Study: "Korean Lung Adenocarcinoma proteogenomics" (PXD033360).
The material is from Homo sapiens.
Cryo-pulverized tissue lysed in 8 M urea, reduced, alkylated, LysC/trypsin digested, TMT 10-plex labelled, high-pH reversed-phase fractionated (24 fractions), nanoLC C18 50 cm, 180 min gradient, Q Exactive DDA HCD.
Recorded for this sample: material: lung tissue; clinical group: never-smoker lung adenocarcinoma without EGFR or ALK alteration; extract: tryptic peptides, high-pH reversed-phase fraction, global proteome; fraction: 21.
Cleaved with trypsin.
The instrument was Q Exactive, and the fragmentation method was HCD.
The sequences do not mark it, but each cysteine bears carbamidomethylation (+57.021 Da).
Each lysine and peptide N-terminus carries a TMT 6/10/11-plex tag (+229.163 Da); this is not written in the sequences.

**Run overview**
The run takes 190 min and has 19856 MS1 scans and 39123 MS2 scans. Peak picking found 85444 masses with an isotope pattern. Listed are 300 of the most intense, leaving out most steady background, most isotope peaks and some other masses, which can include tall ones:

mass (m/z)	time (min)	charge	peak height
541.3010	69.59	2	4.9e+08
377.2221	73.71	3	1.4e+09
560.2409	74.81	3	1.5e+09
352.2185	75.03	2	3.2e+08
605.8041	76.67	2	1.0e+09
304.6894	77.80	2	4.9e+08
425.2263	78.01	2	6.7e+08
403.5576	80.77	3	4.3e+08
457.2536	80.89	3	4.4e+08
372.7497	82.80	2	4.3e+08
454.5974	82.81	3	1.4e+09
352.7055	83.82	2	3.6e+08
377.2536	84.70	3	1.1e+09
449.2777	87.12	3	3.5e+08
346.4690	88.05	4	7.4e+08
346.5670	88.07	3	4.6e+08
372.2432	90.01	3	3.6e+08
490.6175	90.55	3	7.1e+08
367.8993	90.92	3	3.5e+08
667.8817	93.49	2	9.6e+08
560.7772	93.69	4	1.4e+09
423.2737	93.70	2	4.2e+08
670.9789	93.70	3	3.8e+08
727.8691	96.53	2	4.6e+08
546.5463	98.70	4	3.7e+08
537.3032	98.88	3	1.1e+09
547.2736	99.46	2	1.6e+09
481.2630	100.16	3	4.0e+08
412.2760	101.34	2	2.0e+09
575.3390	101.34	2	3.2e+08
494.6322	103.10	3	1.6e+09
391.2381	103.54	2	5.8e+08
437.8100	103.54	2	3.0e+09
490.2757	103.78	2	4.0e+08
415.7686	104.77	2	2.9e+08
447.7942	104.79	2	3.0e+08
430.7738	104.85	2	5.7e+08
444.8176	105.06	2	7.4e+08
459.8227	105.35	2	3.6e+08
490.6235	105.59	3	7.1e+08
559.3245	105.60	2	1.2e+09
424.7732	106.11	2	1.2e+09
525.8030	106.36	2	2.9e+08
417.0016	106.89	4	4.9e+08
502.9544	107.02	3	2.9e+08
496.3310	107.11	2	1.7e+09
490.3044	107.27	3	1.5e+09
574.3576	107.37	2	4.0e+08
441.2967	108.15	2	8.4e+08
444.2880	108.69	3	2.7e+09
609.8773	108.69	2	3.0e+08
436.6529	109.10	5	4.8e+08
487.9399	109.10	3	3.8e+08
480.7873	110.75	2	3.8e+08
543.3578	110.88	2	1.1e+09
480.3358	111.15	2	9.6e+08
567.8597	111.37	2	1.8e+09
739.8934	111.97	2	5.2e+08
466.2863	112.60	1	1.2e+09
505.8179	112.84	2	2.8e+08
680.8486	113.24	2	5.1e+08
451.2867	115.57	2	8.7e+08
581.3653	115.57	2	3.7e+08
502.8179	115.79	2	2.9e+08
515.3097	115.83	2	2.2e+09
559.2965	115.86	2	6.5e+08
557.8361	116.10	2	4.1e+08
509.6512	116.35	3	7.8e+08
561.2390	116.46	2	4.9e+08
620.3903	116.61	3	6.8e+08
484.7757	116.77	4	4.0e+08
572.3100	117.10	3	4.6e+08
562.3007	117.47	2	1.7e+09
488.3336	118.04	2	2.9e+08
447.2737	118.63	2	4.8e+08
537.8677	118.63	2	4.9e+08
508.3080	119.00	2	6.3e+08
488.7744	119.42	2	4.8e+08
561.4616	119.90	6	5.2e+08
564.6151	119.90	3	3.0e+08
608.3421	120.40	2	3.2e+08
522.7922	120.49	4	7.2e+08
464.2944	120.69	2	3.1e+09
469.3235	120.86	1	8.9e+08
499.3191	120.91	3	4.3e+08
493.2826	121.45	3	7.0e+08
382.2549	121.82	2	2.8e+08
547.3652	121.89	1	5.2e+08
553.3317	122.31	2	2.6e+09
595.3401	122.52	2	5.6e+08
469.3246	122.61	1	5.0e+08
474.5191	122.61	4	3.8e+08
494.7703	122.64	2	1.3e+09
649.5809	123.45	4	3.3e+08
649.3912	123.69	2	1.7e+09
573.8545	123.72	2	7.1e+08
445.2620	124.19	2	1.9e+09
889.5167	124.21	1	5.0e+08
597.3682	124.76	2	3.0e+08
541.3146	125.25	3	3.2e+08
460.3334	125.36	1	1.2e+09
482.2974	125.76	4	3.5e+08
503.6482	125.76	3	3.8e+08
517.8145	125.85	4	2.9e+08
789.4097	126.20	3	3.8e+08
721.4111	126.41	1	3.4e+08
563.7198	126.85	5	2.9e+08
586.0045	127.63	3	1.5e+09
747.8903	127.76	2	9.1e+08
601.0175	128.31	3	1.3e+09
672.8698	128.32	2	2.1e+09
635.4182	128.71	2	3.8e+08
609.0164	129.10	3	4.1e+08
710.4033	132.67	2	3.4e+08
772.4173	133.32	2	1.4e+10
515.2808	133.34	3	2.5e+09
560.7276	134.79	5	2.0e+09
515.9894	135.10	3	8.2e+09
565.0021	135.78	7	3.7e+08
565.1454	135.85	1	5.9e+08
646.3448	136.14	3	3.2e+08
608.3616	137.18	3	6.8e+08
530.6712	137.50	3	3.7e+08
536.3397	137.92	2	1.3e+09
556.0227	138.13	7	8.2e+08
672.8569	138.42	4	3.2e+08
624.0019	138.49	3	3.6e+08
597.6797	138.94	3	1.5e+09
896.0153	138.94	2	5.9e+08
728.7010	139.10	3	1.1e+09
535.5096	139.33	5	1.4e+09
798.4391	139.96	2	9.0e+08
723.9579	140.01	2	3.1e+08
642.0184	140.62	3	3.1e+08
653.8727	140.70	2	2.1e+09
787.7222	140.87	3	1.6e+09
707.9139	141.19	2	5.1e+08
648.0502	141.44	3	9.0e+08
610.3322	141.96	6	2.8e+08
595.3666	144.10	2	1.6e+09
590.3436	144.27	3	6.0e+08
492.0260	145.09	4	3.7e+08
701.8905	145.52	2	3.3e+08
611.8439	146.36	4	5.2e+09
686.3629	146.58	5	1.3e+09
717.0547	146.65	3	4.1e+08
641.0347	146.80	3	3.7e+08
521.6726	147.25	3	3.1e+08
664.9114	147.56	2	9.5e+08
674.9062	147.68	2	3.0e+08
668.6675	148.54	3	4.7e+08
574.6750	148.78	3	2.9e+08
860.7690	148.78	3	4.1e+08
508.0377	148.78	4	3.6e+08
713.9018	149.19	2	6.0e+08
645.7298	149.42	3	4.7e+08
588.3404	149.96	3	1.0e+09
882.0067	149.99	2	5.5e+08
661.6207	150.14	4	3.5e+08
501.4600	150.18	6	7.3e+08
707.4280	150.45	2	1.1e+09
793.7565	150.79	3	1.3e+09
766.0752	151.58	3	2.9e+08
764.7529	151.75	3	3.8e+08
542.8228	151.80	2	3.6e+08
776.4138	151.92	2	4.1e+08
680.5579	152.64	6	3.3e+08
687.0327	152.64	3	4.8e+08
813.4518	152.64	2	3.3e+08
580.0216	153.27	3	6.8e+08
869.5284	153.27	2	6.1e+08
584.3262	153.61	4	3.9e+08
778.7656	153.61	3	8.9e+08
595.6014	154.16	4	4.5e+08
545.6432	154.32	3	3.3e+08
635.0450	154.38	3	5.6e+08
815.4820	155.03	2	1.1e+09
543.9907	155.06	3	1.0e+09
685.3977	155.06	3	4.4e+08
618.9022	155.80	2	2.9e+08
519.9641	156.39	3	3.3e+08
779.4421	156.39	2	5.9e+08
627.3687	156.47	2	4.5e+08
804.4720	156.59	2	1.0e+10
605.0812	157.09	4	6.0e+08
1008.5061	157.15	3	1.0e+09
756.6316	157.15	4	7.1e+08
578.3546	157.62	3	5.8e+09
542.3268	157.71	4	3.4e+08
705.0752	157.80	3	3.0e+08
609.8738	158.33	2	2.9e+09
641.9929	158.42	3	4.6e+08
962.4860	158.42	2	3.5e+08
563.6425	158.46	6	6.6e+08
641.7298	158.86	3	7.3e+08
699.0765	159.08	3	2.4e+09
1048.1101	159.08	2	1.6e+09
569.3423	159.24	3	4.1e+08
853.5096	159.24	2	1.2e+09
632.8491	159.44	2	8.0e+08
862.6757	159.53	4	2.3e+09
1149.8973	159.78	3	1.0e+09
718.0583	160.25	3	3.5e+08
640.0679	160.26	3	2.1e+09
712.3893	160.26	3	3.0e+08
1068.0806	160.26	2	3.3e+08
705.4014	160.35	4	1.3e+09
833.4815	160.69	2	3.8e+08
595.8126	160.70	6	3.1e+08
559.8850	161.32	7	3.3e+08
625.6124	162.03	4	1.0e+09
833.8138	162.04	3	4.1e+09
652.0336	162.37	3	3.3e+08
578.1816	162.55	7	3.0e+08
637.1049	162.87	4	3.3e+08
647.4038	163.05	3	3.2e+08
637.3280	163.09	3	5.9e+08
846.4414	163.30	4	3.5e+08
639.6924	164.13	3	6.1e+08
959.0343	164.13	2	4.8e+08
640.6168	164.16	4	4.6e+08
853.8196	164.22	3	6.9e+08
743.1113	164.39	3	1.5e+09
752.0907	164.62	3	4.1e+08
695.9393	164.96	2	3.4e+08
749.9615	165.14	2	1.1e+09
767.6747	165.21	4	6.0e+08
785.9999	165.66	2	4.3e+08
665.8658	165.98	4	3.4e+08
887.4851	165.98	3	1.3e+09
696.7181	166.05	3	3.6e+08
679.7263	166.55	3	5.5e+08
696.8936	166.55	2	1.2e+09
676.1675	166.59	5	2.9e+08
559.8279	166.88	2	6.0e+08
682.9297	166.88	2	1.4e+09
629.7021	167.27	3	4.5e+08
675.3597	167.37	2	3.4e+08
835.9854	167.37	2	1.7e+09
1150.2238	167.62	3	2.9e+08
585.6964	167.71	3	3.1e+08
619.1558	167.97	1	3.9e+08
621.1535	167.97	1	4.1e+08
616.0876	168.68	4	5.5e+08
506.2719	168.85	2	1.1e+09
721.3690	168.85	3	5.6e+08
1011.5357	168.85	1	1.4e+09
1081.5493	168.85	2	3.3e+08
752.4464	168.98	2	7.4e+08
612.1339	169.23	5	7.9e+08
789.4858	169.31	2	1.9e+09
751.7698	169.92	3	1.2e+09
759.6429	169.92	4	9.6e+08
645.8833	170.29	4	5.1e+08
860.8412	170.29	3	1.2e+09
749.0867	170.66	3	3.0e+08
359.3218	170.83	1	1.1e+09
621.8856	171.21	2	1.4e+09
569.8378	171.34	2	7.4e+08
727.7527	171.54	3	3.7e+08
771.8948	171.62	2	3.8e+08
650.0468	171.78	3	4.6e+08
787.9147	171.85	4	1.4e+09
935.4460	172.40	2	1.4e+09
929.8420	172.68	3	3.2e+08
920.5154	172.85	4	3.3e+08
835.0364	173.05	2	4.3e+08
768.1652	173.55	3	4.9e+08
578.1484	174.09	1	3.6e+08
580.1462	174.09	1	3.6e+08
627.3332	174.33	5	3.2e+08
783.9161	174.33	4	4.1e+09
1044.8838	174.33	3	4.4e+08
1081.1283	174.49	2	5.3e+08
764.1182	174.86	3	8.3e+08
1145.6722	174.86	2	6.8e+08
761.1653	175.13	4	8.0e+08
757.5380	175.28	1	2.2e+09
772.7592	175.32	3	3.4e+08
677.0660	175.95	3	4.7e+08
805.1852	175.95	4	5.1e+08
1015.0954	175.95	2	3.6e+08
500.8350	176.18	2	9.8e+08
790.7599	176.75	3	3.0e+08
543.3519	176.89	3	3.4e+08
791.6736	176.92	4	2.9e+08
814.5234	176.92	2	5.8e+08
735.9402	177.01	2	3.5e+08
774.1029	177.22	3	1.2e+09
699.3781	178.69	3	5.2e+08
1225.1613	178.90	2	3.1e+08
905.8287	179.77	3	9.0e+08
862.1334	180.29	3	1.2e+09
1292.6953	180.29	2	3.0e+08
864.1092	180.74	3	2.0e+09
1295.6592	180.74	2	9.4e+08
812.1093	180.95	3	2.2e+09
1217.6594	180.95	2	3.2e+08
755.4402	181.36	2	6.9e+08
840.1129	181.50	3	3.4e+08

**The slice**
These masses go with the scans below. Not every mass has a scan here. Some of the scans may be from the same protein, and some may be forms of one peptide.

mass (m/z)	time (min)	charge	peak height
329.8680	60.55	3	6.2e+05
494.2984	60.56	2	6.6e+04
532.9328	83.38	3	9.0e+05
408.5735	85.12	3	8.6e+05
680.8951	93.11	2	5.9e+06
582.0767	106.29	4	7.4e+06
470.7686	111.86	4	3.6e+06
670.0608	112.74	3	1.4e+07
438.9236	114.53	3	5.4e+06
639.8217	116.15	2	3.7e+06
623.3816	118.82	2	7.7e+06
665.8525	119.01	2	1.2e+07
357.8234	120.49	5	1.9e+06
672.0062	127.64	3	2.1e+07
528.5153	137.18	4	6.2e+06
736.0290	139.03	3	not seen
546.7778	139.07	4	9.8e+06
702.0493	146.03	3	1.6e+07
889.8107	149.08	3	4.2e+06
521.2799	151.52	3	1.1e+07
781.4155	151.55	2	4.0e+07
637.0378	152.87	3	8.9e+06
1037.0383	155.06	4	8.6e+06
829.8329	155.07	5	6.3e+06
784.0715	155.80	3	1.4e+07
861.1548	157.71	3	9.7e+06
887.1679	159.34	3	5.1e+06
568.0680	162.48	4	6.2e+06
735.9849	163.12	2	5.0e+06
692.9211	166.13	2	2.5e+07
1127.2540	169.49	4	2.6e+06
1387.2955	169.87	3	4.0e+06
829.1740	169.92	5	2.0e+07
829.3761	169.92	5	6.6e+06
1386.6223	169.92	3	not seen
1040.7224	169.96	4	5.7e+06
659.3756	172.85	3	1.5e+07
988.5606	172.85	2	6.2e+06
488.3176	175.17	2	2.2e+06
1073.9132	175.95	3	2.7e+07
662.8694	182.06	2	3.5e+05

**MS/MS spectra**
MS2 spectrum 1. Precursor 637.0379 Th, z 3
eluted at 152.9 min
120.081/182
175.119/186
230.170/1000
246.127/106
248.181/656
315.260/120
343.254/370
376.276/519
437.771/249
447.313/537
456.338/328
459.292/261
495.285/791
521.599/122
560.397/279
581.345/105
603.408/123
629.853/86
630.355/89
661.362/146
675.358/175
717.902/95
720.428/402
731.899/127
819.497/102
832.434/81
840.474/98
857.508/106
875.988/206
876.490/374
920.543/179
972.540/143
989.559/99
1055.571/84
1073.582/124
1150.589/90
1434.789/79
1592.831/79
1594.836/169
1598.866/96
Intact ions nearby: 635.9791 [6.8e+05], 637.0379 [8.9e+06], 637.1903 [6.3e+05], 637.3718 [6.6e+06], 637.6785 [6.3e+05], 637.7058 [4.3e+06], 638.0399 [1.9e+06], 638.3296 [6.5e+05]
Candidate peptides:
1. LLFRDDTVCLAK [secure]
Fragment assignments: 376.276: y1, 447.313: y2, 560.397: y3, 720.428: y4, 819.497: y5, 920.543: y6, 1150.589: y8, 343.254: b1, 456.338: b2, 603.408: b3, 437.771: b5(2+), 989.559: b6, 495.285: b6(2+), 675.358: b9(2+), 731.899: b10(2+), 857.508: b5-NH3, 972.540: b6-NH3, 1073.582: b7-NH3, 315.260: a1, 120.081: immonium F, 230.170: cleaved tag

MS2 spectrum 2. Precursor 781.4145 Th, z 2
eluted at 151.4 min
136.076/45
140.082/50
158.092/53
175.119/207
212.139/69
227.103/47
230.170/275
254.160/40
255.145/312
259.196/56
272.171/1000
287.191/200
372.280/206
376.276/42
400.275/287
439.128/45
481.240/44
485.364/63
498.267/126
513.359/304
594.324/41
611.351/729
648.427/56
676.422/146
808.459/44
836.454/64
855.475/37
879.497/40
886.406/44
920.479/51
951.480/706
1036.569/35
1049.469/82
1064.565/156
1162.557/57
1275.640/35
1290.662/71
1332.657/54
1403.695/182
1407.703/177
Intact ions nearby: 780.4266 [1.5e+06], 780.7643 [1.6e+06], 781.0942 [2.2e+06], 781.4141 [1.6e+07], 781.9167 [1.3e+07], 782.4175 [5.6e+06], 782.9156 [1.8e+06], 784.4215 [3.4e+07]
Candidate peptides:
1. GLLYCDLPEPR [secure]
Fragment assignments: 175.119: y1, 272.171: y2, 498.267: y4, 611.351: y5, 886.406: y7, 1049.469: y8, 1162.557: y9, 1275.640: y10, 287.191: b1, 400.275: b2, 513.359: b3, 676.422: b4, 836.454: b5, 951.480: b6, 1064.565: b7, 1290.662: b9, 158.092: y1-NH3, 254.160: y2-H2O, 255.145: y2-NH3, 481.240: y4-NH3, 594.324: y5-NH3, 259.196: a1, 372.280: a2, 485.364: a3, 648.427: a4, 808.459: a5, 1036.569: a7, 227.103: PE internal, 439.128: YCD internal, 136.076: immonium Y, 230.170: cleaved tag

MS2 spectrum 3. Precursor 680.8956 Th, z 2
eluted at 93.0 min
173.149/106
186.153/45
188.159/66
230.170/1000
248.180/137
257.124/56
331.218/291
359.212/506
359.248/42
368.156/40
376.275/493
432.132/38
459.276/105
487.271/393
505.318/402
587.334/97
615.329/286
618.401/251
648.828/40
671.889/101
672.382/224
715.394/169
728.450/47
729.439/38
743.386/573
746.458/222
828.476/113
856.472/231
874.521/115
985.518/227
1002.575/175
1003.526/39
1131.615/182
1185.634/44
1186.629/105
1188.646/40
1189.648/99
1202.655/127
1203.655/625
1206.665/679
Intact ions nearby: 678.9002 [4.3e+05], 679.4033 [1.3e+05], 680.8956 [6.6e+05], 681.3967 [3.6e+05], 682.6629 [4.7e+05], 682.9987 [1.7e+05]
Candidate peptides:
1. EQQQIEK [favoured]
2. EQQQLEK [outside chance]
Fragment assignments for the leading candidate: 376.275: y1, 505.318: y2, 618.401: y3, 746.458: y4, 874.521: y5, 1002.575: y6, 359.212: b1, 487.271: b2, 615.329: b3, 743.386: b4, 856.472: b5, 985.518: b6, 359.248: y1-NH3, 728.450: y4-H2O, 729.439: y4-NH3, 331.218: a1, 459.276: a2, 587.334: a3, 715.394: a4, 828.476: a5, 671.889: parent-H2O(2+), 672.382: parent-NH3(2+), 257.124: QQ internal, 230.170: cleaved tag

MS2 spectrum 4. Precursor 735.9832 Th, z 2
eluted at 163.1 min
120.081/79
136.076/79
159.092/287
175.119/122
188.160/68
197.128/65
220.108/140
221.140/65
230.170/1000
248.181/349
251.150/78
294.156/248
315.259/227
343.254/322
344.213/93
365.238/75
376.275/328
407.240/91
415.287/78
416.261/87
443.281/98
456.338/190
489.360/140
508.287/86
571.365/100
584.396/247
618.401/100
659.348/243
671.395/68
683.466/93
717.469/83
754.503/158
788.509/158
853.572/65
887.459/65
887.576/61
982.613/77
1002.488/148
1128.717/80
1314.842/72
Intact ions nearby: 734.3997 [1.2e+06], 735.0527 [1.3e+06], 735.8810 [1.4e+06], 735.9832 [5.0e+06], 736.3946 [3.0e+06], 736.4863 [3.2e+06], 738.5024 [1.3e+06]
Candidate peptides:
1. IIQVAVELK [secure]
Fragment assignments: 376.275: y1, 489.360: y2, 618.401: y3, 717.469: y4, 788.509: y5, 887.576: y6, 1128.717: y8, 343.254: b1, 456.338: b2, 584.396: b3, 683.466: b4, 754.503: b5, 853.572: b6, 982.613: b7, 315.259: a1, 230.170: cleaved tag

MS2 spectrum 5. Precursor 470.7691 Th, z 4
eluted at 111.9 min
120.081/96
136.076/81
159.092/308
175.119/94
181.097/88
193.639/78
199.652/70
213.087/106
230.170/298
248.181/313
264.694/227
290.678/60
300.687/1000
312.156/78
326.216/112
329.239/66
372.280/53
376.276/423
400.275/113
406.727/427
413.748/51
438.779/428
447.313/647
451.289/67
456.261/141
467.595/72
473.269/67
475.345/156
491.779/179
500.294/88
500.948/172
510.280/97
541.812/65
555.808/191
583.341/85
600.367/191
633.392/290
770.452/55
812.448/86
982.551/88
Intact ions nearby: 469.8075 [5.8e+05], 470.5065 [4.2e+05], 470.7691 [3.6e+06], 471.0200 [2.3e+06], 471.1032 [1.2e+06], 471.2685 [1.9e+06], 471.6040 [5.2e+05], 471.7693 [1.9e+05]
Candidate peptides:
1. RVDPDVAQHWAK [secure]
Fragment assignments: 376.276: y1, 447.313: y2, 633.392: y3, 770.452: y4, 193.639: b1(2+), 600.367: b3, 300.687: b3(2+), 812.448: b5, 406.727: b5(2+), 456.261: b6(2+), 982.551: b7, 491.779: b7(2+), 555.808: b8(2+), 583.341: b3-NH3, 213.087: DP internal, 312.156: VDP internal, 159.092: immonium W, 230.170: cleaved tag

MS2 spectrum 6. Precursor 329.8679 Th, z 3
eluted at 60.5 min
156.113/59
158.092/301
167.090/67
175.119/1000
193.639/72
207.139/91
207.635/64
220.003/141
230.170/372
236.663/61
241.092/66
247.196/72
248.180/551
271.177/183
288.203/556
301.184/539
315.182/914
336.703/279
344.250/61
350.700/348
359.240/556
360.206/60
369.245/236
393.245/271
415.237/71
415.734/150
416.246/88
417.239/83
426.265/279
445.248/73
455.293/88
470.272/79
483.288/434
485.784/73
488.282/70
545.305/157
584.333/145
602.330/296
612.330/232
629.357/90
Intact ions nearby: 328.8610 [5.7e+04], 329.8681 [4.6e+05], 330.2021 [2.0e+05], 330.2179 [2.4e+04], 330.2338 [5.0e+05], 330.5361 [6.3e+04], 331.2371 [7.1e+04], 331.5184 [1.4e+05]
Candidate peptides:
1. RGGQ(+0.98)ALR [secure]
Fragment assignments: 175.119: y1, 288.203: y2, 359.240: y3, 488.282: y4, 545.305: y5, 602.330: y6, 193.639: b1(2+), 629.357: b4, 315.182: b4(2+), 350.700: b5(2+), 158.092: y1-NH3, 271.177: y2-NH3, 470.272: y4-H2O, 426.265: b2-NH3, 483.288: b3-NH3, 612.330: b4-NH3, 230.170: cleaved tag

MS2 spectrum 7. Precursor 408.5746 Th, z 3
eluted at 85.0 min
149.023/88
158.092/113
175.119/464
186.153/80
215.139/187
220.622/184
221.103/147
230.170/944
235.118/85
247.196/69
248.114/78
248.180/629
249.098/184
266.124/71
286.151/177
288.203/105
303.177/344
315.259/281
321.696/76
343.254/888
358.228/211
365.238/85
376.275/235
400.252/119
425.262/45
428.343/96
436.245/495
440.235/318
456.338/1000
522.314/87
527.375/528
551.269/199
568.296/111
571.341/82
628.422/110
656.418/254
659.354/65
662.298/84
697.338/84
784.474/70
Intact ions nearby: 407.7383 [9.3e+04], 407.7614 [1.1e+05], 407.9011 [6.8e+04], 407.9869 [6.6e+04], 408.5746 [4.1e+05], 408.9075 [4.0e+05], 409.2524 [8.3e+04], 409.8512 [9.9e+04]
Candidate peptides:
1. LLAEQHQR [secure]
Fragment assignments: 175.119: y1, 303.177: y2, 440.235: y3, 220.622: y3(2+), 568.296: y4, 697.338: y5, 343.254: b1, 456.338: b2, 527.375: b3, 656.418: b4, 784.474: b5, 158.092: y1-NH3, 286.151: y2-NH3, 551.269: y4-NH3, 315.259: a1, 428.343: a2, 628.422: a4, 266.124: QH internal, 230.170: cleaved tag

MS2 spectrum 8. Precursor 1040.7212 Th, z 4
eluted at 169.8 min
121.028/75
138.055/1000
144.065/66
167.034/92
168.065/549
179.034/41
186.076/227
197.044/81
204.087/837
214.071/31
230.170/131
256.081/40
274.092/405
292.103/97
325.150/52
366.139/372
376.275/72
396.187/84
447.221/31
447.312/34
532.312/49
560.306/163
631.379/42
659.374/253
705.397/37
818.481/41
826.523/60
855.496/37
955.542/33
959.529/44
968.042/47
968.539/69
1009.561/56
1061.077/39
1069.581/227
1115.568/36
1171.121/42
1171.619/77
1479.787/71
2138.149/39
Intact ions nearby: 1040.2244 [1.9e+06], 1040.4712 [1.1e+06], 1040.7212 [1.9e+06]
Candidate peptides:
1. CGLVPVLAENYNK with an N-glycan of about 2223 Da, composition not settled, taking the precursor as the M+2 isotope peak [probable]
Fragment assignments: 376.275: y1, 447.221: b2, 560.306: b3, 659.374: b4, 855.496: b6, 532.312: a3, 631.379: a4, 138.055: oxonium HexNAc fragment, 144.065: oxonium HexNAc fragment, 168.065: oxonium HexNAc-2H2O, 186.076: oxonium HexNAc-H2O, 204.087: oxonium HexNAc, 366.139: oxonium HexHexNAc, 968.042: Y0(2+), 1069.581: Y1(2+), 1171.121: Y2(2+), 2138.149: Y1, 230.170: cleaved tag, 968.539: Y0(2+) isotope, 1171.619: Y2(2+) isotope

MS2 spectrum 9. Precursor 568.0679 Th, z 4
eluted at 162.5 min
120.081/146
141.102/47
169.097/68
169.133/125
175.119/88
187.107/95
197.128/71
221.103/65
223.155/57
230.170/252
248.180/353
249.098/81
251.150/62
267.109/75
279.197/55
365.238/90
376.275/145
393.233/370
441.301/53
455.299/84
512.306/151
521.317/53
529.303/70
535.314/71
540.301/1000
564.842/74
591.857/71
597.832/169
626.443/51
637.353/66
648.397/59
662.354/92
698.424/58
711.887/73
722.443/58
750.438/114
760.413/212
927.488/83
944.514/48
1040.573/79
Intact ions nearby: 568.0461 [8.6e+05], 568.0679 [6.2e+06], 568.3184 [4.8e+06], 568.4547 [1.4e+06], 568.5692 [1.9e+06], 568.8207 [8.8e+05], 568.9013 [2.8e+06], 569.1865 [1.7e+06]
Candidate peptides:
1. YFPIPVEHLEEEIRIR [secure]
Fragment assignments: 175.119: y1, 279.197: y4(2+), 944.514: y7, 529.303: y8(2+), 597.832: y9(2+), 662.354: y10(2+), 711.887: y11(2+), 760.413: y12(2+), 393.233: b1, 540.301: b2, 637.353: b3, 750.438: b4, 927.488: y7-NH3, 1040.573: y8-NH3, 365.238: a1, 512.306: a2, 722.443: a4, 169.133: PV-CO internal, 197.128: PV internal, 223.155: HL-CO internal, 249.098: EH-H2O internal, 251.150: HL internal, 267.109: EH internal, 120.081: immonium F, 230.170: cleaved tag

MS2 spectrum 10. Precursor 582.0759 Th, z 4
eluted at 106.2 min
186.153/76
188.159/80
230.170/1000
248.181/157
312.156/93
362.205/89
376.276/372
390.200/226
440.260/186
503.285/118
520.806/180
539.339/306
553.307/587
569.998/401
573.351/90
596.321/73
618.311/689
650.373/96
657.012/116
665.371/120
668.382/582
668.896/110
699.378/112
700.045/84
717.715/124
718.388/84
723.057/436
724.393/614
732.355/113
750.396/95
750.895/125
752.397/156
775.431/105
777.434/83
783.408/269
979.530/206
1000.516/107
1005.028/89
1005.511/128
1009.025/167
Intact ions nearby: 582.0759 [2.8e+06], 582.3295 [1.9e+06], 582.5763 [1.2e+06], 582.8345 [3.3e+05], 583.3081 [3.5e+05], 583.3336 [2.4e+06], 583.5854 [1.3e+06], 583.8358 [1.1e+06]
Candidate peptides:
1. CLDNTRKPVDEYK [secure]
Fragment assignments: 376.276: y1, 539.339: y2, 668.382: y3, 783.408: y4, 979.530: y6, 668.896: y7(2+), 569.998: y10(3+), 390.200: b1, 503.285: b2, 618.311: b3, 732.355: b4, 553.307: b10(3+), 596.321: b11(3+), 650.373: y3-H2O, 665.371: b7-NH3(2+), 362.205: a1, 312.156: PVD internal, 230.170: cleaved tag

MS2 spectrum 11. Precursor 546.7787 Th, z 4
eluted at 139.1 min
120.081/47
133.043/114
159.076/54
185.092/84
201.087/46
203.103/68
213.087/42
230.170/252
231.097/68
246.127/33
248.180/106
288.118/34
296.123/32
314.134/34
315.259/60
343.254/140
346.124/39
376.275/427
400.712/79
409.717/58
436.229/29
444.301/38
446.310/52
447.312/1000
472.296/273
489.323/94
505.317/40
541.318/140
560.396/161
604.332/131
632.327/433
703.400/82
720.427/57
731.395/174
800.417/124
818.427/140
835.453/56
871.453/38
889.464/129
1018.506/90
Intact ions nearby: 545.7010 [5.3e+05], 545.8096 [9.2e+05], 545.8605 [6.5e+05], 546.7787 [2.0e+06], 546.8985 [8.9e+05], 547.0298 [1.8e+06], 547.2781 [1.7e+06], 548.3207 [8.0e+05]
Candidate peptides:
1. IECVSAETTEDCIAK [secure]
Fragment assignments: 376.275: y1, 447.312: y2, 560.396: y3, 720.427: y4, 835.453: y5, 343.254: b1, 472.296: b2, 632.327: b3, 731.395: b4, 818.427: b5, 889.464: b6, 1018.506: b7, 703.400: y4-NH3, 409.717: y5-NH3(2+), 800.417: b5-H2O, 871.453: b6-H2O, 315.259: a1, 444.301: a2, 604.332: a3, 159.076: SA internal, 185.092: TT-H2O internal, 201.087: AE internal, 203.103: TT internal, 213.087: ET-H2O internal, 231.097: ET internal, 288.118: SAE internal, 346.124: TED internal, 133.043: immonium C(cam), 230.170: cleaved tag

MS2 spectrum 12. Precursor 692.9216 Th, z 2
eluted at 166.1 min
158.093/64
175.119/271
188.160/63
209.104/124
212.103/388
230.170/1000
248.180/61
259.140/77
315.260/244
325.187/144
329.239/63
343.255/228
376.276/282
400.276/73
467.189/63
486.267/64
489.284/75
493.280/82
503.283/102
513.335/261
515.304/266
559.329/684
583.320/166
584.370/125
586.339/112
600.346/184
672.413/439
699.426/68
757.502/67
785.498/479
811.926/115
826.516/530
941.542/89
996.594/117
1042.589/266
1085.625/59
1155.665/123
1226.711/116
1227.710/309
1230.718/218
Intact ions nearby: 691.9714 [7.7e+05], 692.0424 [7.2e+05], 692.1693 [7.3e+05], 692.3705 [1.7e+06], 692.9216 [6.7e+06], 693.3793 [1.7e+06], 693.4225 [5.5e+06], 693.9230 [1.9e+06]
Candidate peptides:
1. ITDLLPNITR [secure]
Fragment assignments: 175.119: y1, 600.346: y5, 826.516: y7, 941.542: y8, 1042.589: y9, 343.255: b1, 559.329: b3, 672.413: b4, 785.498: b5, 996.594: b7, 158.093: y1-NH3, 259.140: y2-NH3, 486.267: y4-NH3, 583.320: y5-NH3, 315.260: a1, 757.502: a5, 212.103: PN internal, 325.187: LPN internal, 230.170: cleaved tag

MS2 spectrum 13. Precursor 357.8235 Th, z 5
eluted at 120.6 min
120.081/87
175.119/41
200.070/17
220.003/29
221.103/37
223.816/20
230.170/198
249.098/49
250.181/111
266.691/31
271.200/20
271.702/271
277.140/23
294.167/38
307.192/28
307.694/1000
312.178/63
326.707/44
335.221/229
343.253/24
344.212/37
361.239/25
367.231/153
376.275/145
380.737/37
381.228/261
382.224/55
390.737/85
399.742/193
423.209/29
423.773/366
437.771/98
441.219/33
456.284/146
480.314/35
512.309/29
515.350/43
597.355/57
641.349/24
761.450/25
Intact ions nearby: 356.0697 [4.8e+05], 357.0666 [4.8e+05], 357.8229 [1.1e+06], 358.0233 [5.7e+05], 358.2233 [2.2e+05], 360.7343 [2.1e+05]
Candidate peptides:
1. LRDFLLEHRK [secure]
Fragment assignments: 376.275: y1, 266.691: y2(2+), 335.221: y3(2+), 223.816: y3(3+), 399.742: y4(2+), 456.284: y5(2+), 343.253: b1, 250.181: b2(2+), 307.694: b3(2+), 761.450: b4, 381.228: b4(2+), 437.771: b5(2+), 515.350: y2-NH3, 326.707: y3-NH3(2+), 390.737: y4-H2O(2+), 597.355: b3-NH3, 294.167: HR internal, 423.209: EHR internal, 120.081: immonium F, 230.170: cleaved tag

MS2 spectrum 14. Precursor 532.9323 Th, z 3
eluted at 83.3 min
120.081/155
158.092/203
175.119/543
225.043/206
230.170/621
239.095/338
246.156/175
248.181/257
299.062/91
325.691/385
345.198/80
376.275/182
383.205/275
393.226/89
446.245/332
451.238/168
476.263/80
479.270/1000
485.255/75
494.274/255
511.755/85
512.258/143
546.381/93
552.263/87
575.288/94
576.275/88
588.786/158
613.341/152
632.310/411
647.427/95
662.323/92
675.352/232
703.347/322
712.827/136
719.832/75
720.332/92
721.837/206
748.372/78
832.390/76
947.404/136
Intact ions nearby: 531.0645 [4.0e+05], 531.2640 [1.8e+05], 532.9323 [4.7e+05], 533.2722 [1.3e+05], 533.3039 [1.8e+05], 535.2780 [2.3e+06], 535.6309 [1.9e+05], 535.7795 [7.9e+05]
Candidate peptides:
1. SEEGAEDRTFAR [secure]
Fragment assignments: 175.119: y1, 246.156: y2, 393.226: y3, 494.274: y4, 325.691: y5(2+), 383.205: y6(2+), 511.755: y9(2+), 576.275: y10(2+), 446.245: b2, 575.288: b3, 632.310: b4, 703.347: b5, 832.390: b6, 552.263: b8(2+), 158.092: y1-NH3, 476.263: y4-H2O, 748.372: y6-NH3, 675.352: a5, 120.081: immonium F, 230.170: cleaved tag

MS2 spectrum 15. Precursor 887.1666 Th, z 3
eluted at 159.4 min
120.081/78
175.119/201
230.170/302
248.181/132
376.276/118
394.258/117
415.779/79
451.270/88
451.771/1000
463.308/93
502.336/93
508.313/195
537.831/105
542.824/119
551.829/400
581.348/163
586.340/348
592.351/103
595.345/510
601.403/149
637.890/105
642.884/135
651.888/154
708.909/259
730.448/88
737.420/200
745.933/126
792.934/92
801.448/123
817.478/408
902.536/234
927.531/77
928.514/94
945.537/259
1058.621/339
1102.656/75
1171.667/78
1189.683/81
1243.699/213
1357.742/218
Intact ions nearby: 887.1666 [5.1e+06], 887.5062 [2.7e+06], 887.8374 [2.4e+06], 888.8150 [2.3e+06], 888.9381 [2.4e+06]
Candidate peptides:
1. KAEDLSSLNGQLQSEVTLLR [probable]
Fragment assignments: 175.119: y1, 502.336: y4, 601.403: y5, 730.448: y6, 817.478: y7, 945.537: y8, 1058.621: y9, 1243.699: y11, 1357.742: y12, 394.258: b3(2+), 902.536: b4, 451.771: b4(2+), 508.313: b5(2+), 1102.656: b6, 551.829: b6(2+), 1189.683: b7, 595.345: b7(2+), 651.888: b8(2+), 708.909: b9(2+), 737.420: b10(2+), 801.448: b11(2+), 927.531: y8-H2O, 928.514: y8-NH3, 542.824: b6-H2O(2+), 1171.667: b7-H2O, 586.340: b7-H2O(2+), 642.884: b8-H2O(2+), 792.934: b11-NH3(2+), 230.170: cleaved tag

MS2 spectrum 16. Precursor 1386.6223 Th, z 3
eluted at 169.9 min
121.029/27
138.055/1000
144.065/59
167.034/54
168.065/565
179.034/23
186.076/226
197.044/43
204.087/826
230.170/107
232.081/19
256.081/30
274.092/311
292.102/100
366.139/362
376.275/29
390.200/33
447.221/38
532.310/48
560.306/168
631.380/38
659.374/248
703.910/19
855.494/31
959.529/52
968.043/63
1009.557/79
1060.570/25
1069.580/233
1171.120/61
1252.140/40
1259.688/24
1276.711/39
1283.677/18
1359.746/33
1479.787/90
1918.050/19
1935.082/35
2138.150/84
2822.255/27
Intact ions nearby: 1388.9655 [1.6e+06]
Candidate peptides:
1. CGLVPVLAENYNK, glycosylated (about 2223 Da of glycan, composition uncertain) [probable]
Fragment assignments: 376.275: y1, 1276.711: y9, 390.200: b1, 447.221: b2, 560.306: b3, 659.374: b4, 855.494: b6, 1259.688: y9-NH3, 532.310: a3, 631.380: a4, 138.055: oxonium HexNAc fragment, 144.065: oxonium HexNAc fragment, 168.065: oxonium HexNAc-2H2O, 186.076: oxonium HexNAc-H2O, 204.087: oxonium HexNAc, 366.139: oxonium HexHexNAc, 968.043: Y0(2+), 1069.580: Y1(2+), 1171.120: Y2(2+), 1252.140: Y3(2+), 1935.082: Y0, 2138.150: Y1, 230.170: cleaved tag

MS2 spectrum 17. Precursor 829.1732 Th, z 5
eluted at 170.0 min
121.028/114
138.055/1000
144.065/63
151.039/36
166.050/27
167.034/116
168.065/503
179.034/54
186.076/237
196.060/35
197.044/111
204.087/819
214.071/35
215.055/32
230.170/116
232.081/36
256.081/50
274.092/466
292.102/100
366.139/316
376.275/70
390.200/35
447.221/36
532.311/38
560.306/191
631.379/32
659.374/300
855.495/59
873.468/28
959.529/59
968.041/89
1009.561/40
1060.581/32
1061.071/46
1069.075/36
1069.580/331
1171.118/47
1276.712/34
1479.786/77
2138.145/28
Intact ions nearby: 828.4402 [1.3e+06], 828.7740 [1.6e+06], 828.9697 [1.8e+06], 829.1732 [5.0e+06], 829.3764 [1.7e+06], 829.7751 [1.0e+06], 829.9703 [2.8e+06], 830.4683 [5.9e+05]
Candidate peptides:
1. CGLVPVLAENYN(+2204.77)K selected as M+2 [probable]
Fragment assignments: 376.275: y1, 1276.712: y9, 390.200: b1, 447.221: b2, 560.306: b3, 659.374: b4, 855.495: b6, 532.311: a3, 631.379: a4, 138.055: oxonium HexNAc fragment, 144.065: oxonium HexNAc fragment, 168.065: oxonium HexNAc-2H2O, 186.076: oxonium HexNAc-H2O, 204.087: oxonium HexNAc, 274.092: oxonium NeuAc-H2O, 292.102: oxonium NeuAc, 366.139: oxonium HexHexNAc, 968.041: Y0(2+), 1069.580: Y1(2+), 1171.118: Y2(2+), 2138.145: Y1, 230.170: cleaved tag

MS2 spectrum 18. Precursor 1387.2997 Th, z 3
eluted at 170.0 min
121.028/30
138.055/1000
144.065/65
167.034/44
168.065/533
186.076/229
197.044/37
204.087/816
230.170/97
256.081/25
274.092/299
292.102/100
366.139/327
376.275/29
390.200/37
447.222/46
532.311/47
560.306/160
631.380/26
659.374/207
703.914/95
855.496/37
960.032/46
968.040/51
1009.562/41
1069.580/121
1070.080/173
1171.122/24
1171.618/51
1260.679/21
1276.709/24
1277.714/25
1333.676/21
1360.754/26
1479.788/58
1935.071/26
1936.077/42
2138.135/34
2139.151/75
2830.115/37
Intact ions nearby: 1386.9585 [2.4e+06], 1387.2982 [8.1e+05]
Candidate peptides:
1. CGLVPVLAENYNK plus an N-glycan near 2223 Da; its composition is open, taking the precursor as the M+2 isotope peak [probable]
Fragment assignments: 376.275: y1, 1276.709: y9, 390.200: b1, 447.222: b2, 560.306: b3, 659.374: b4, 855.496: b6, 532.311: a3, 631.380: a4, 138.055: oxonium HexNAc fragment, 144.065: oxonium HexNAc fragment, 168.065: oxonium HexNAc-2H2O, 186.076: oxonium HexNAc-H2O, 204.087: oxonium HexNAc, 366.139: oxonium HexHexNAc, 968.040: Y0(2+), 1069.580: Y1(2+), 1171.122: Y2(2+), 1935.071: Y0, 230.170: cleaved tag, 1070.080: Y1(2+) isotope, 1171.618: Y2(2+) isotope, 1277.714: y9 isotope, 1936.077: Y0 isotope

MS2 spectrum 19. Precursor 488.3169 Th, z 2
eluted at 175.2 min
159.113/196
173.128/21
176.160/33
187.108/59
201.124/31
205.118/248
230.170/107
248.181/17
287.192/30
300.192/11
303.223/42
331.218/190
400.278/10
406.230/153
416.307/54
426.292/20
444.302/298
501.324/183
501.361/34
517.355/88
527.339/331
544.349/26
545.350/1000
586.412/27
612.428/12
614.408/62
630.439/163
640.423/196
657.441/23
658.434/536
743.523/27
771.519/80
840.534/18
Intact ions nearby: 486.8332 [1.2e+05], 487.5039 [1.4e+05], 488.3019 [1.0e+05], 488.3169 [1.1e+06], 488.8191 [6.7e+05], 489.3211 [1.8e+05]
Candidate peptides:
1. TLTLLSV [secure]
Fragment assignments: 205.118: y2, 331.218: b1, 444.302: b2, 545.350: b3, 658.434: b4, 771.519: b5, 187.108: y2-H2O, 300.192: y3-H2O, 426.292: b2-H2O, 527.339: b3-H2O, 640.423: b4-H2O, 840.534: b6-H2O, 303.223: a1, 416.307: a2, 517.355: a3, 630.439: a4, 743.523: a5, 173.128: LS-CO internal, 201.124: LS internal, 230.170: cleaved tag

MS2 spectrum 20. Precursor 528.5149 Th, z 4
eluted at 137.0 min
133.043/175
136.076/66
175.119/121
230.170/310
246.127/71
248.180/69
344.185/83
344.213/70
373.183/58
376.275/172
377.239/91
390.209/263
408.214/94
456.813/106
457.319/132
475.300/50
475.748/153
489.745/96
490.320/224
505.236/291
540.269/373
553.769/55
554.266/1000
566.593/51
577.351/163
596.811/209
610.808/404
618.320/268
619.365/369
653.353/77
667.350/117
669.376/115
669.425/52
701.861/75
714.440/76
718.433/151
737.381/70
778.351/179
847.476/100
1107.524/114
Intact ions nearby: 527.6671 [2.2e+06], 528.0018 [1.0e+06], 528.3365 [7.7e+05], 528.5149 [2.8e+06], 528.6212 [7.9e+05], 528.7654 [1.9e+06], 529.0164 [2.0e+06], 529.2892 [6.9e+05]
Candidate peptides:
1. ADRDQYELLCLDNTR [secure]
Fragment assignments: 175.119: y1, 390.209: y3, 505.236: y4, 618.320: y5, 778.351: y6, 344.185: b4(2+), 408.214: b5(2+), 489.745: b6(2+), 1107.524: b7, 554.266: b7(2+), 610.808: b8(2+), 667.350: b9(2+), 373.183: y3-NH3, 133.043: immonium C(cam), 136.076: immonium Y, 230.170: cleaved tag

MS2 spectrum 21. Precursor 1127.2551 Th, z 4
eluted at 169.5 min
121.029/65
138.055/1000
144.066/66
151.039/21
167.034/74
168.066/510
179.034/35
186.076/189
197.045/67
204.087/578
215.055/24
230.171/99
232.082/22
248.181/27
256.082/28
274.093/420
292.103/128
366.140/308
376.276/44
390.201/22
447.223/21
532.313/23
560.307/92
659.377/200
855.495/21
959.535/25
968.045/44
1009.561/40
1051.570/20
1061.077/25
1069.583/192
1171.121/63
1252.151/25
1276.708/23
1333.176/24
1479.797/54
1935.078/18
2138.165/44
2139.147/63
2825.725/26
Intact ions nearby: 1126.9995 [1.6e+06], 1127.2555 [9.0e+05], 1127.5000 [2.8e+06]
Candidate peptides:
1. CGLVPVLAENYN(+2569.90)K selected as M+1 [probable]
Fragment assignments: 376.276: y1, 1276.708: y9, 390.201: b1, 447.223: b2, 560.307: b3, 659.377: b4, 855.495: b6, 532.313: a3, 138.055: oxonium HexNAc fragment, 144.066: oxonium HexNAc fragment, 168.066: oxonium HexNAc-2H2O, 186.076: oxonium HexNAc-H2O, 204.087: oxonium HexNAc, 274.093: oxonium NeuAc-H2O, 292.103: oxonium NeuAc, 366.140: oxonium HexHexNAc, 968.045: Y0(2+), 1069.583: Y1(2+), 1171.121: Y2(2+), 1252.151: Y3(2+), 1333.176: Y4(2+), 1935.078: Y0, 2138.165: Y1, 230.171: cleaved tag

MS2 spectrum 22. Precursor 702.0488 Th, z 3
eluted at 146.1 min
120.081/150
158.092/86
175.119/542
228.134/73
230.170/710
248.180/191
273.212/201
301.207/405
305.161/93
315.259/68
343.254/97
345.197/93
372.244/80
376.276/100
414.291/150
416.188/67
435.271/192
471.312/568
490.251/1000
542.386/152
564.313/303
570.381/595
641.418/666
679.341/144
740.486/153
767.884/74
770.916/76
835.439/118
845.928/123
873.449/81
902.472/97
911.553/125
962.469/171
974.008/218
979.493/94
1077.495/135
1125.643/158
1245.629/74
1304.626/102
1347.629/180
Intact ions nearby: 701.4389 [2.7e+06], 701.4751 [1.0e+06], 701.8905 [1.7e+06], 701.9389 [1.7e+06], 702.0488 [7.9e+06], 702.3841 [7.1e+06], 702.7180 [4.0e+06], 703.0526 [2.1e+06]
Candidate peptides:
1. ALGVAVGGGVDGSRDELFR [secure]
Fragment assignments: 175.119: y1, 435.271: y3, 564.313: y4, 679.341: y5, 835.439: y6, 979.493: y8, 490.251: y8(2+), 767.884: y15(2+), 845.928: y17(2+), 902.472: y18(2+), 301.207: b1, 414.291: b2, 471.312: b3, 570.381: b4, 641.418: b5, 740.486: b6, 911.553: b9, 1125.643: b11, 770.916: b15(2+), 158.092: y1-NH3, 305.161: y2-NH3, 962.469: y8-NH3, 1077.495: y9-NH3, 1347.629: y13-NH3, 273.212: a1, 542.386: a4, 228.134: GVA internal, 416.188: DGSR internal, 120.081: immonium F, 230.170: cleaved tag

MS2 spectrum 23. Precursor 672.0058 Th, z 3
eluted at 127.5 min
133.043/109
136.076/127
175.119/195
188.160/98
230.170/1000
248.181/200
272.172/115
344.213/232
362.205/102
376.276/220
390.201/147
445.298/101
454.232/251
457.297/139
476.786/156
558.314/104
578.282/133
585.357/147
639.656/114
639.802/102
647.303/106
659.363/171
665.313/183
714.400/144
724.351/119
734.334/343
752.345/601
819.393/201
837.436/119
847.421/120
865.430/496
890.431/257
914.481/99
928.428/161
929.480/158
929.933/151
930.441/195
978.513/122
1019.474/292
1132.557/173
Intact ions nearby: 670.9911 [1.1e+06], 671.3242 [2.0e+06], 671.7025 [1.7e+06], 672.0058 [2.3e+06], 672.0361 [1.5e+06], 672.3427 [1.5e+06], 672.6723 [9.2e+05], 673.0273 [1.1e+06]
Candidate peptides:
1. CSTSSLLEACTFRRP [secure]
Fragment assignments: 272.172: y2, 454.232: y7(2+), 390.201: b1, 578.282: b3, 665.313: b4, 752.345: b5, 865.430: b6, 978.513: b7, 558.314: y4-NH3, 659.363: y5-NH3, 819.393: y6-NH3, 890.431: y7-NH3, 1019.474: y8-NH3, 1132.557: y9-NH3, 647.303: b4-H2O, 734.334: b5-H2O, 847.421: b6-H2O, 362.205: a1, 724.351: a5, 837.436: a6, 133.043: immonium C(cam), 230.170: cleaved tag

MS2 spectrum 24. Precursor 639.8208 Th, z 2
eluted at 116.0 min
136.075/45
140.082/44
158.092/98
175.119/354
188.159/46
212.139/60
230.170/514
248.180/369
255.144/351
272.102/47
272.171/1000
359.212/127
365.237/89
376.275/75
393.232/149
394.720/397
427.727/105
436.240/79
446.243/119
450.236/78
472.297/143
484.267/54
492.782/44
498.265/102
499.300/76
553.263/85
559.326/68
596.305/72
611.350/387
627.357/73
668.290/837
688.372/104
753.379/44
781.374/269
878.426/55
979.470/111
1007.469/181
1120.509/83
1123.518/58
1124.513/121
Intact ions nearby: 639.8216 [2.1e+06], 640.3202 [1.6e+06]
Against scan 2, this peptide measures about 283.19 Da lighter. The peaks in common include scan 2's y1, y2, y4 and y5. Moved by the same mass: scan 2's b4 to 393.232 (b1 here), b5 to 553.263 (b2 here), b6 to 668.290 (b3 here), b7 to 781.374 (b4 here), b9 to 1007.469 (b6 here).
Candidate peptides:
1. YCDLPEPR [secure]
Fragment assignments: 175.119: y1, 272.171: y2, 498.265: y4, 611.350: y5, 393.232: b1, 553.263: b2, 668.290: b3, 781.374: b4, 878.426: b5, 1007.469: b6, 158.092: y1-NH3, 255.144: y2-NH3, 365.237: a1, 753.379: a4, 979.470: a6, 136.075: immonium Y, 230.170: cleaved tag

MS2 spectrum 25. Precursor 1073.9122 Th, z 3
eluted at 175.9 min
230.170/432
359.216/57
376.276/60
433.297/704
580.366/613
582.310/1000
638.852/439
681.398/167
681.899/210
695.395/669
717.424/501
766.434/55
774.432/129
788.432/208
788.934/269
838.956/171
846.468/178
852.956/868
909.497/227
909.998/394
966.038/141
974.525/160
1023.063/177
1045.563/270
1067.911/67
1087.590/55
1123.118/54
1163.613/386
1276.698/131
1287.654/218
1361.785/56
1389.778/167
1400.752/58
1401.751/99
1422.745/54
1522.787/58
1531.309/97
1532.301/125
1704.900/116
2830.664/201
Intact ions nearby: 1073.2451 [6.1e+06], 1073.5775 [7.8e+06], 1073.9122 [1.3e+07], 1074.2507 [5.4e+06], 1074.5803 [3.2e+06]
Candidate peptides:
1. SMGGKEDLIWELLNQAQEHFGK selected as M+2 [probable]
Fragment assignments: 376.276: y1, 433.297: y2, 580.366: y3, 717.424: y4, 359.216: y4(2+), 846.468: y5, 974.525: y6, 1045.563: y7, 1287.654: y9, 1400.752: y10, 1163.613: b7, 582.310: b7(2+), 1276.698: b8, 638.852: b8(2+), 1389.778: b9, 695.395: b9(2+), 788.432: b10(2+), 1704.900: b11, 852.956: b11(2+), 909.497: b12(2+), 966.038: b13(2+), 1023.063: b14(2+), 1361.785: a9, 230.170: cleaved tag, 788.934: b10(2+) isotope, 909.998: b12(2+) isotope, 1401.751: y10 isotope

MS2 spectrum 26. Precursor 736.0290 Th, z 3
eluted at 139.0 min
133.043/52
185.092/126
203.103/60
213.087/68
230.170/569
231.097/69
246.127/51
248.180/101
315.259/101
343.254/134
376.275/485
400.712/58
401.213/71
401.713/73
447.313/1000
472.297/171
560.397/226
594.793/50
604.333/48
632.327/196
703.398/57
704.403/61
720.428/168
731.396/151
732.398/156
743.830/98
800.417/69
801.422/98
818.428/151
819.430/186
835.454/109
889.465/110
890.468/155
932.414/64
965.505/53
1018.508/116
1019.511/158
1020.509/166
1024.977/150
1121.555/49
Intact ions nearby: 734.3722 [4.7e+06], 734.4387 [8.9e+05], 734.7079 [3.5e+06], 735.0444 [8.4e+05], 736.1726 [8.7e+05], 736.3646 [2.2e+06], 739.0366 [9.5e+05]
Relative to scan 11, this peptide measures about 21.98 Da heavier. Recurring here: scan 11's b5, b6, b7, y1, y2, y3, y4 and y5.
Candidate peptides:
1. IECVSAETTEDCIAK + a sodium ion in place of a proton (+21.982 Da) (site open) [probable]
Fragment assignments: 376.275: y1, 447.313: y2, 560.397: y3, 720.428: y4, 835.454: y5, 594.793: y8(2+), 932.414: y14(2+), 343.254: b1, 472.297: b2, 632.327: b3, 731.396: b4, 818.428: b5, 889.465: b6, 1018.508: b7, 703.398: y4-NH3, 800.417: b5-H2O, 315.259: a1, 604.333: a3, 185.092: TT-H2O internal, 203.103: TT internal, 213.087: ET-H2O internal, 231.097: ET internal, 133.043: immonium C(cam), 230.170: cleaved tag

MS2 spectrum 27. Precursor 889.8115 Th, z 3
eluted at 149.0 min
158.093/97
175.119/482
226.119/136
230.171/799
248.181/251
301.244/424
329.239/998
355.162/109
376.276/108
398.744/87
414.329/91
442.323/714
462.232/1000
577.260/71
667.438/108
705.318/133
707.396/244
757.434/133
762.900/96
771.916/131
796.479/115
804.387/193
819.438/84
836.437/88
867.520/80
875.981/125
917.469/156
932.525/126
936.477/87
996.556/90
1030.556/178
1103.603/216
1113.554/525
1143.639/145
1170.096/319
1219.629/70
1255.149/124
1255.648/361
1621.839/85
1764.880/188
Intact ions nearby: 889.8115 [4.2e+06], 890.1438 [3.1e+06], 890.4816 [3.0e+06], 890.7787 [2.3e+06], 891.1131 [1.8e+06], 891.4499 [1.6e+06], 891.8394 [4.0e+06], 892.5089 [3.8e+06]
Candidate peptides:
1. VLPQEAEEENRLLIVQDASER [secure]
Fragment assignments: 175.119: y1, 462.232: y4, 577.260: y5, 705.318: y6, 804.387: y7, 917.469: y8, 1030.556: y9, 1143.639: y10, 707.396: y12(2+), 771.916: y13(2+), 836.437: y14(2+), 936.477: y16(2+), 1113.554: y19(2+), 1170.096: y20(2+), 329.239: b1, 442.323: b2, 667.438: b4, 796.479: b5, 867.520: b6, 996.556: b7, 762.900: b11(2+), 819.438: b12(2+), 875.981: b13(2+), 932.525: b14(2+), 1103.603: b17(2+), 158.093: y1-NH3, 301.244: a1, 414.329: a2, 226.119: PQ internal, 355.162: PQE internal, 230.171: cleaved tag

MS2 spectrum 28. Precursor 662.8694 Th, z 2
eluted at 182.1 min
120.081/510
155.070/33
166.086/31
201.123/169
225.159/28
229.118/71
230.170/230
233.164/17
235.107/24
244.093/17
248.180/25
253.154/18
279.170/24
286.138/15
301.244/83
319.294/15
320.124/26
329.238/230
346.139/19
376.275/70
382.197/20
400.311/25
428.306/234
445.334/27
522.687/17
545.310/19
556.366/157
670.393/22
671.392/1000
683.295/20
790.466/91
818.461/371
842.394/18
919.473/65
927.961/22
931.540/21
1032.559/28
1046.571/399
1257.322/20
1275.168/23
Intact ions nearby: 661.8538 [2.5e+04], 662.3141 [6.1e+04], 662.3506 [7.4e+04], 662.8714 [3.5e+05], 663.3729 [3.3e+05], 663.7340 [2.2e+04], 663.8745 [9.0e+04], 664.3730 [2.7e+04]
Candidate peptides:
1. VVQDFIDIF [secure]
Fragment assignments: 166.086: y1, 279.170: y2, 329.238: b1, 428.306: b2, 556.366: b3, 671.392: b4, 818.461: b5, 931.540: b6, 1046.571: b7, 301.244: a1, 400.311: a2, 790.466: a5, 201.123: ID-CO internal, 229.118: ID internal, 244.093: QD internal, 120.081: immonium F, 230.170: cleaved tag

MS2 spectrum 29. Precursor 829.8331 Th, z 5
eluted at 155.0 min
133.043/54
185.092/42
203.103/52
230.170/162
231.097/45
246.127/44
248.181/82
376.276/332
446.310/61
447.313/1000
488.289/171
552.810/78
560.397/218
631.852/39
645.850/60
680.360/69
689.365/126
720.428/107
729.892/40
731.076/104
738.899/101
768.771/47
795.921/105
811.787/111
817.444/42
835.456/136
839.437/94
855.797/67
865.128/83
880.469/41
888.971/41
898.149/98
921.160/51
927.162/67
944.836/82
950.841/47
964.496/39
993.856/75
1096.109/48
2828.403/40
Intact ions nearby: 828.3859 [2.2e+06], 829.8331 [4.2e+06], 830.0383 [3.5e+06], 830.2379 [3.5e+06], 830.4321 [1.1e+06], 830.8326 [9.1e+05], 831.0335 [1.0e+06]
Compared with scan 11, this peptide measures about 1961.04 Da heavier. The peaks in common include scan 11's y1, y2, y3, y4 and y5.
Candidate peptides:
1. LKCDEWSVNSVGKIECVSAETTEDCIAK [secure]
Fragment assignments: 376.276: y1, 447.313: y2, 560.397: y3, 720.428: y4, 835.456: y5, 964.496: y6, 488.289: b4(2+), 552.810: b5(2+), 645.850: b6(2+), 689.365: b7(2+), 738.899: b8(2+), 795.921: b9(2+), 839.437: b10(2+), 888.971: b11(2+), 1096.109: b13(2+), 731.076: b13(3+), 768.771: b14(3+), 811.787: b15(3+), 865.128: b16(3+), 898.149: b17(3+), 927.162: b18(3+), 950.841: b19(3+), 993.856: b20(3+), 817.444: y5-H2O, 680.360: b7-H2O(2+), 729.892: b8-H2O(2+), 185.092: TT-H2O internal, 203.103: TT internal, 231.097: ET internal, 133.043: immonium C(cam), 230.170: cleaved tag

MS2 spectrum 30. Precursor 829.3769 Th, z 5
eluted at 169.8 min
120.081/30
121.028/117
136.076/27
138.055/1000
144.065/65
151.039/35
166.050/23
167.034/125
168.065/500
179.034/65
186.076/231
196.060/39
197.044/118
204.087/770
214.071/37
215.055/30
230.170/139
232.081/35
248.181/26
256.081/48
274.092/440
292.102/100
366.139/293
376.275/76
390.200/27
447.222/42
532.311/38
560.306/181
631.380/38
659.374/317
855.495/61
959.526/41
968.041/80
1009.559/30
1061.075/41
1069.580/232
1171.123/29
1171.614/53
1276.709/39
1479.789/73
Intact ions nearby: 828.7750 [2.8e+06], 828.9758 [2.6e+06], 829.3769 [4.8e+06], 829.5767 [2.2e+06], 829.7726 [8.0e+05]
Candidate peptides:
1. CGLVPVLAENYNK, glycosylated (about 2206 Da of glycan, composition uncertain), taking the precursor as the M+2 isotope peak [probable]
Fragment assignments: 376.275: y1, 1276.709: y9, 390.200: b1, 447.222: b2, 560.306: b3, 659.374: b4, 855.495: b6, 532.311: a3, 631.380: a4, 138.055: oxonium HexNAc fragment, 144.065: oxonium HexNAc fragment, 168.065: oxonium HexNAc-2H2O, 186.076: oxonium HexNAc-H2O, 204.087: oxonium HexNAc, 274.092: oxonium NeuAc-H2O, 292.102: oxonium NeuAc, 366.139: oxonium HexHexNAc, 968.041: Y0(2+), 1069.580: Y1(2+), 1171.123: Y2(2+), 136.076: immonium Y, 230.170: cleaved tag

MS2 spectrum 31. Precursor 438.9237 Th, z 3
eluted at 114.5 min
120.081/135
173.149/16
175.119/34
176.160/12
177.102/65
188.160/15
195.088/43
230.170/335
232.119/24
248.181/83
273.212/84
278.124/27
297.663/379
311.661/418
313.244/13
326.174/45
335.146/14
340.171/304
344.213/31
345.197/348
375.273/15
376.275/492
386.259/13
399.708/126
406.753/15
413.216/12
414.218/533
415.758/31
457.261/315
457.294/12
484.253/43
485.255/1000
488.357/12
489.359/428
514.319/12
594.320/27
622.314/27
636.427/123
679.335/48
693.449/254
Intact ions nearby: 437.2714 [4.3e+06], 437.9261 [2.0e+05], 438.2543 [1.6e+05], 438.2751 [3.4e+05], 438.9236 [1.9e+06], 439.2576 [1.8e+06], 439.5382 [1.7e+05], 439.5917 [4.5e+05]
Candidate peptides:
1. DS(-18.01)AHGFLK [probable]
Fragment assignments: 376.275: y1, 489.359: y2, 636.427: y3, 693.449: y4, 415.758: y5(2+), 345.197: b1, 414.218: b2, 485.255: b3, 622.314: b4, 311.661: b4(2+), 679.335: b5, 340.171: b5(2+), 457.261: a3, 594.320: a4, 195.088: HG internal, 278.124: S(-18.01)AH internal, 335.146: S(-18.01)AHG internal, 120.081: immonium F, 230.170: cleaved tag

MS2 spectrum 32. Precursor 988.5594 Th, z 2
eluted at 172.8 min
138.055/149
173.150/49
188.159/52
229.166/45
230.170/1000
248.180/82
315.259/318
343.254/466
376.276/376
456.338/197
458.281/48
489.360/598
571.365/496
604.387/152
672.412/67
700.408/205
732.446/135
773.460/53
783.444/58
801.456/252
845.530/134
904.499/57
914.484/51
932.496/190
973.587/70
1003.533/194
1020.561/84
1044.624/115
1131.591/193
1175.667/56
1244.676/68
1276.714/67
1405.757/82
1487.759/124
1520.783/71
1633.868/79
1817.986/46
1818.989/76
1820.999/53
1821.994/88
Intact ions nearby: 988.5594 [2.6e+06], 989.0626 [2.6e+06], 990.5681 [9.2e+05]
Candidate peptides:
1. IIDETMAQLQDLK [secure]
Fragment assignments: 376.276: y1, 489.360: y2, 604.387: y3, 732.446: y4, 845.530: y5, 973.587: y6, 1044.624: y7, 1175.667: y8, 1276.714: y9, 1405.757: y10, 1520.783: y11, 1633.868: y12, 343.254: b1, 456.338: b2, 571.365: b3, 700.408: b4, 801.456: b5, 932.496: b6, 1003.533: b7, 1131.591: b8, 1244.676: b9, 1487.759: b11, 783.444: b5-H2O, 914.484: b6-H2O, 315.259: a1, 672.412: a4, 773.460: a5, 904.499: a6, 230.170: cleaved tag

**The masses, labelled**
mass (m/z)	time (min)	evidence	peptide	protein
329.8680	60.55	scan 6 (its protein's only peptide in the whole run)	RGGQ(+0.98)ALR	PGAM1 (or a close relative) (rests on one peptide)
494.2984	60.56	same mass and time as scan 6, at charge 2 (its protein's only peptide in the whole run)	RGGQ(+0.98)ALR	PGAM1 (or a close relative) (rests on one peptide)
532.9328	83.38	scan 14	SEEGAEDRTFAR	SMC1A
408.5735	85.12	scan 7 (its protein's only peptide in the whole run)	LLAEQHQR	SMARCAL1 (rests on one peptide)
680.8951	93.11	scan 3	EQQQIEK (I or L uncertain)	SMC1A (or a close relative)
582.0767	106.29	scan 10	CLDNTRKPVDEYK	TF
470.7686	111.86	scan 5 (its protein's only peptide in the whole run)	RVDPDVAQHWAK	NKIRAS2 (rests on one peptide)
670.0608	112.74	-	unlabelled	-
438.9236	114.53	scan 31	DS(-18.01)AHGFLK	TF
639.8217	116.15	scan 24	YCDLPEPR	TF
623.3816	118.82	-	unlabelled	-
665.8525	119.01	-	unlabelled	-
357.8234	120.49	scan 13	LRDFLLEHRK	STX18
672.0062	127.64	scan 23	CSTSSLLEACTFRRP	TF
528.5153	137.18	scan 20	ADRDQYELLCLDNTR	TF
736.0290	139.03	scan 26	IECVSAETTEDCIAK plus a sodium ion in place of a proton (+21.982 Da), site not determined	TF
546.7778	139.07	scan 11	IECVSAETTEDCIAK	TF
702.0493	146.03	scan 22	ALGVAVGGGVDGSRDELFR	STX18
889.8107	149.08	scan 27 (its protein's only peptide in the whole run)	VLPQEAEEENRLLIVQDASER	STARD3NL (rests on one peptide)
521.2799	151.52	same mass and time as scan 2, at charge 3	GLLYCDLPEPR	TF
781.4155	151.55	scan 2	GLLYCDLPEPR	TF
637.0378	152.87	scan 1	LLFRDDTVCLAK	TF
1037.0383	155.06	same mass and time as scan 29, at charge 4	LKCDEWSVNSVGKIECVSAETTEDCIAK	TF
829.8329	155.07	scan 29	LKCDEWSVNSVGKIECVSAETTEDCIAK	TF
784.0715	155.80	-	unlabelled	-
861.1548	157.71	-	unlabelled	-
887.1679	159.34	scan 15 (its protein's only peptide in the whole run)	KAEDLSSLNGQLQSEVTLLR	ATF2 (rests on one peptide)
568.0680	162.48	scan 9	YFPIPVEHLEEEIRIR	PTPRE
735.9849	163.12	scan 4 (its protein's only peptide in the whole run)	IIQVAVELK	BCAR3 (rests on one peptide)
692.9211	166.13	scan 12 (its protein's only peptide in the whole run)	ITDLLPNITR	RFT1 (rests on one peptide)
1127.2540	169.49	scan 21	CGLVPVLAENYN(+2569.90)K selected as M+1	TF
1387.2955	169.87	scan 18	CGLVPVLAENYNK with an N-glycan of about 2223 Da, composition not settled, taking the precursor as the M+2 isotope peak	TF
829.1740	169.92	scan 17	CGLVPVLAENYN(+2204.77)K selected as M+2	TF
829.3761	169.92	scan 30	CGLVPVLAENYNK carrying about 2206 Da of N-glycan of unsettled composition, taking the precursor as the M+2 isotope peak	TF
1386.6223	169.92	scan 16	CGLVPVLAENYNK carrying about 2223 Da of N-glycan of unsettled composition	TF
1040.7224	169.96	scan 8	CGLVPVLAENYNK carrying about 2223 Da of N-glycan of unsettled composition, taking the precursor as the M+2 isotope peak	TF
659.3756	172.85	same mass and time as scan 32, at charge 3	IIDETMAQLQDLK	SMC1A
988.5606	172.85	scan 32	IIDETMAQLQDLK	SMC1A
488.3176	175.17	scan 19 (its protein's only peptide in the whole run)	TLTLLSV	CEACAM5 (or a close relative) (rests on one peptide)
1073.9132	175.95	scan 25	SMGGKEDLIWELLNQAQEHFGK selected as M+2	TF
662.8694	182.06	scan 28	VVQDFIDIF	PTPRE

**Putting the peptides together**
- Scans 1, 2, 8, 10, 11, 16, 17, 18, 20, 21, 23, 24, 25, 26, 29, 30 and 31: 11 peptides of Serotransferrin (TF, P02787). These scans cover residues 152-162, 237-258, 274-295, 316-323, 372-399, 421-433, 648-659 and 684-698 of its 698 residues.
- Scans 3, 14 and 32: 3 peptides of Structural maintenance of chromosomes protein 1A (SMC1A, Q14683). These scans cover residues 85-96, 276-282 and 862-874 of its 1233 residues. 1 of the peptides could also come from a close relative.
- Scans 9 and 28: 2 peptides of Receptor-type tyrosine-protein phosphatase epsilon (PTPRE, P23469). These scans cover residues 112-127 and 685-693 of its 700 residues.
- Scans 13 and 22: 2 peptides of Syntaxin-18 (STX18, Q9P2W9). These scans cover residues 22-40 and 63-72 of its 335 residues.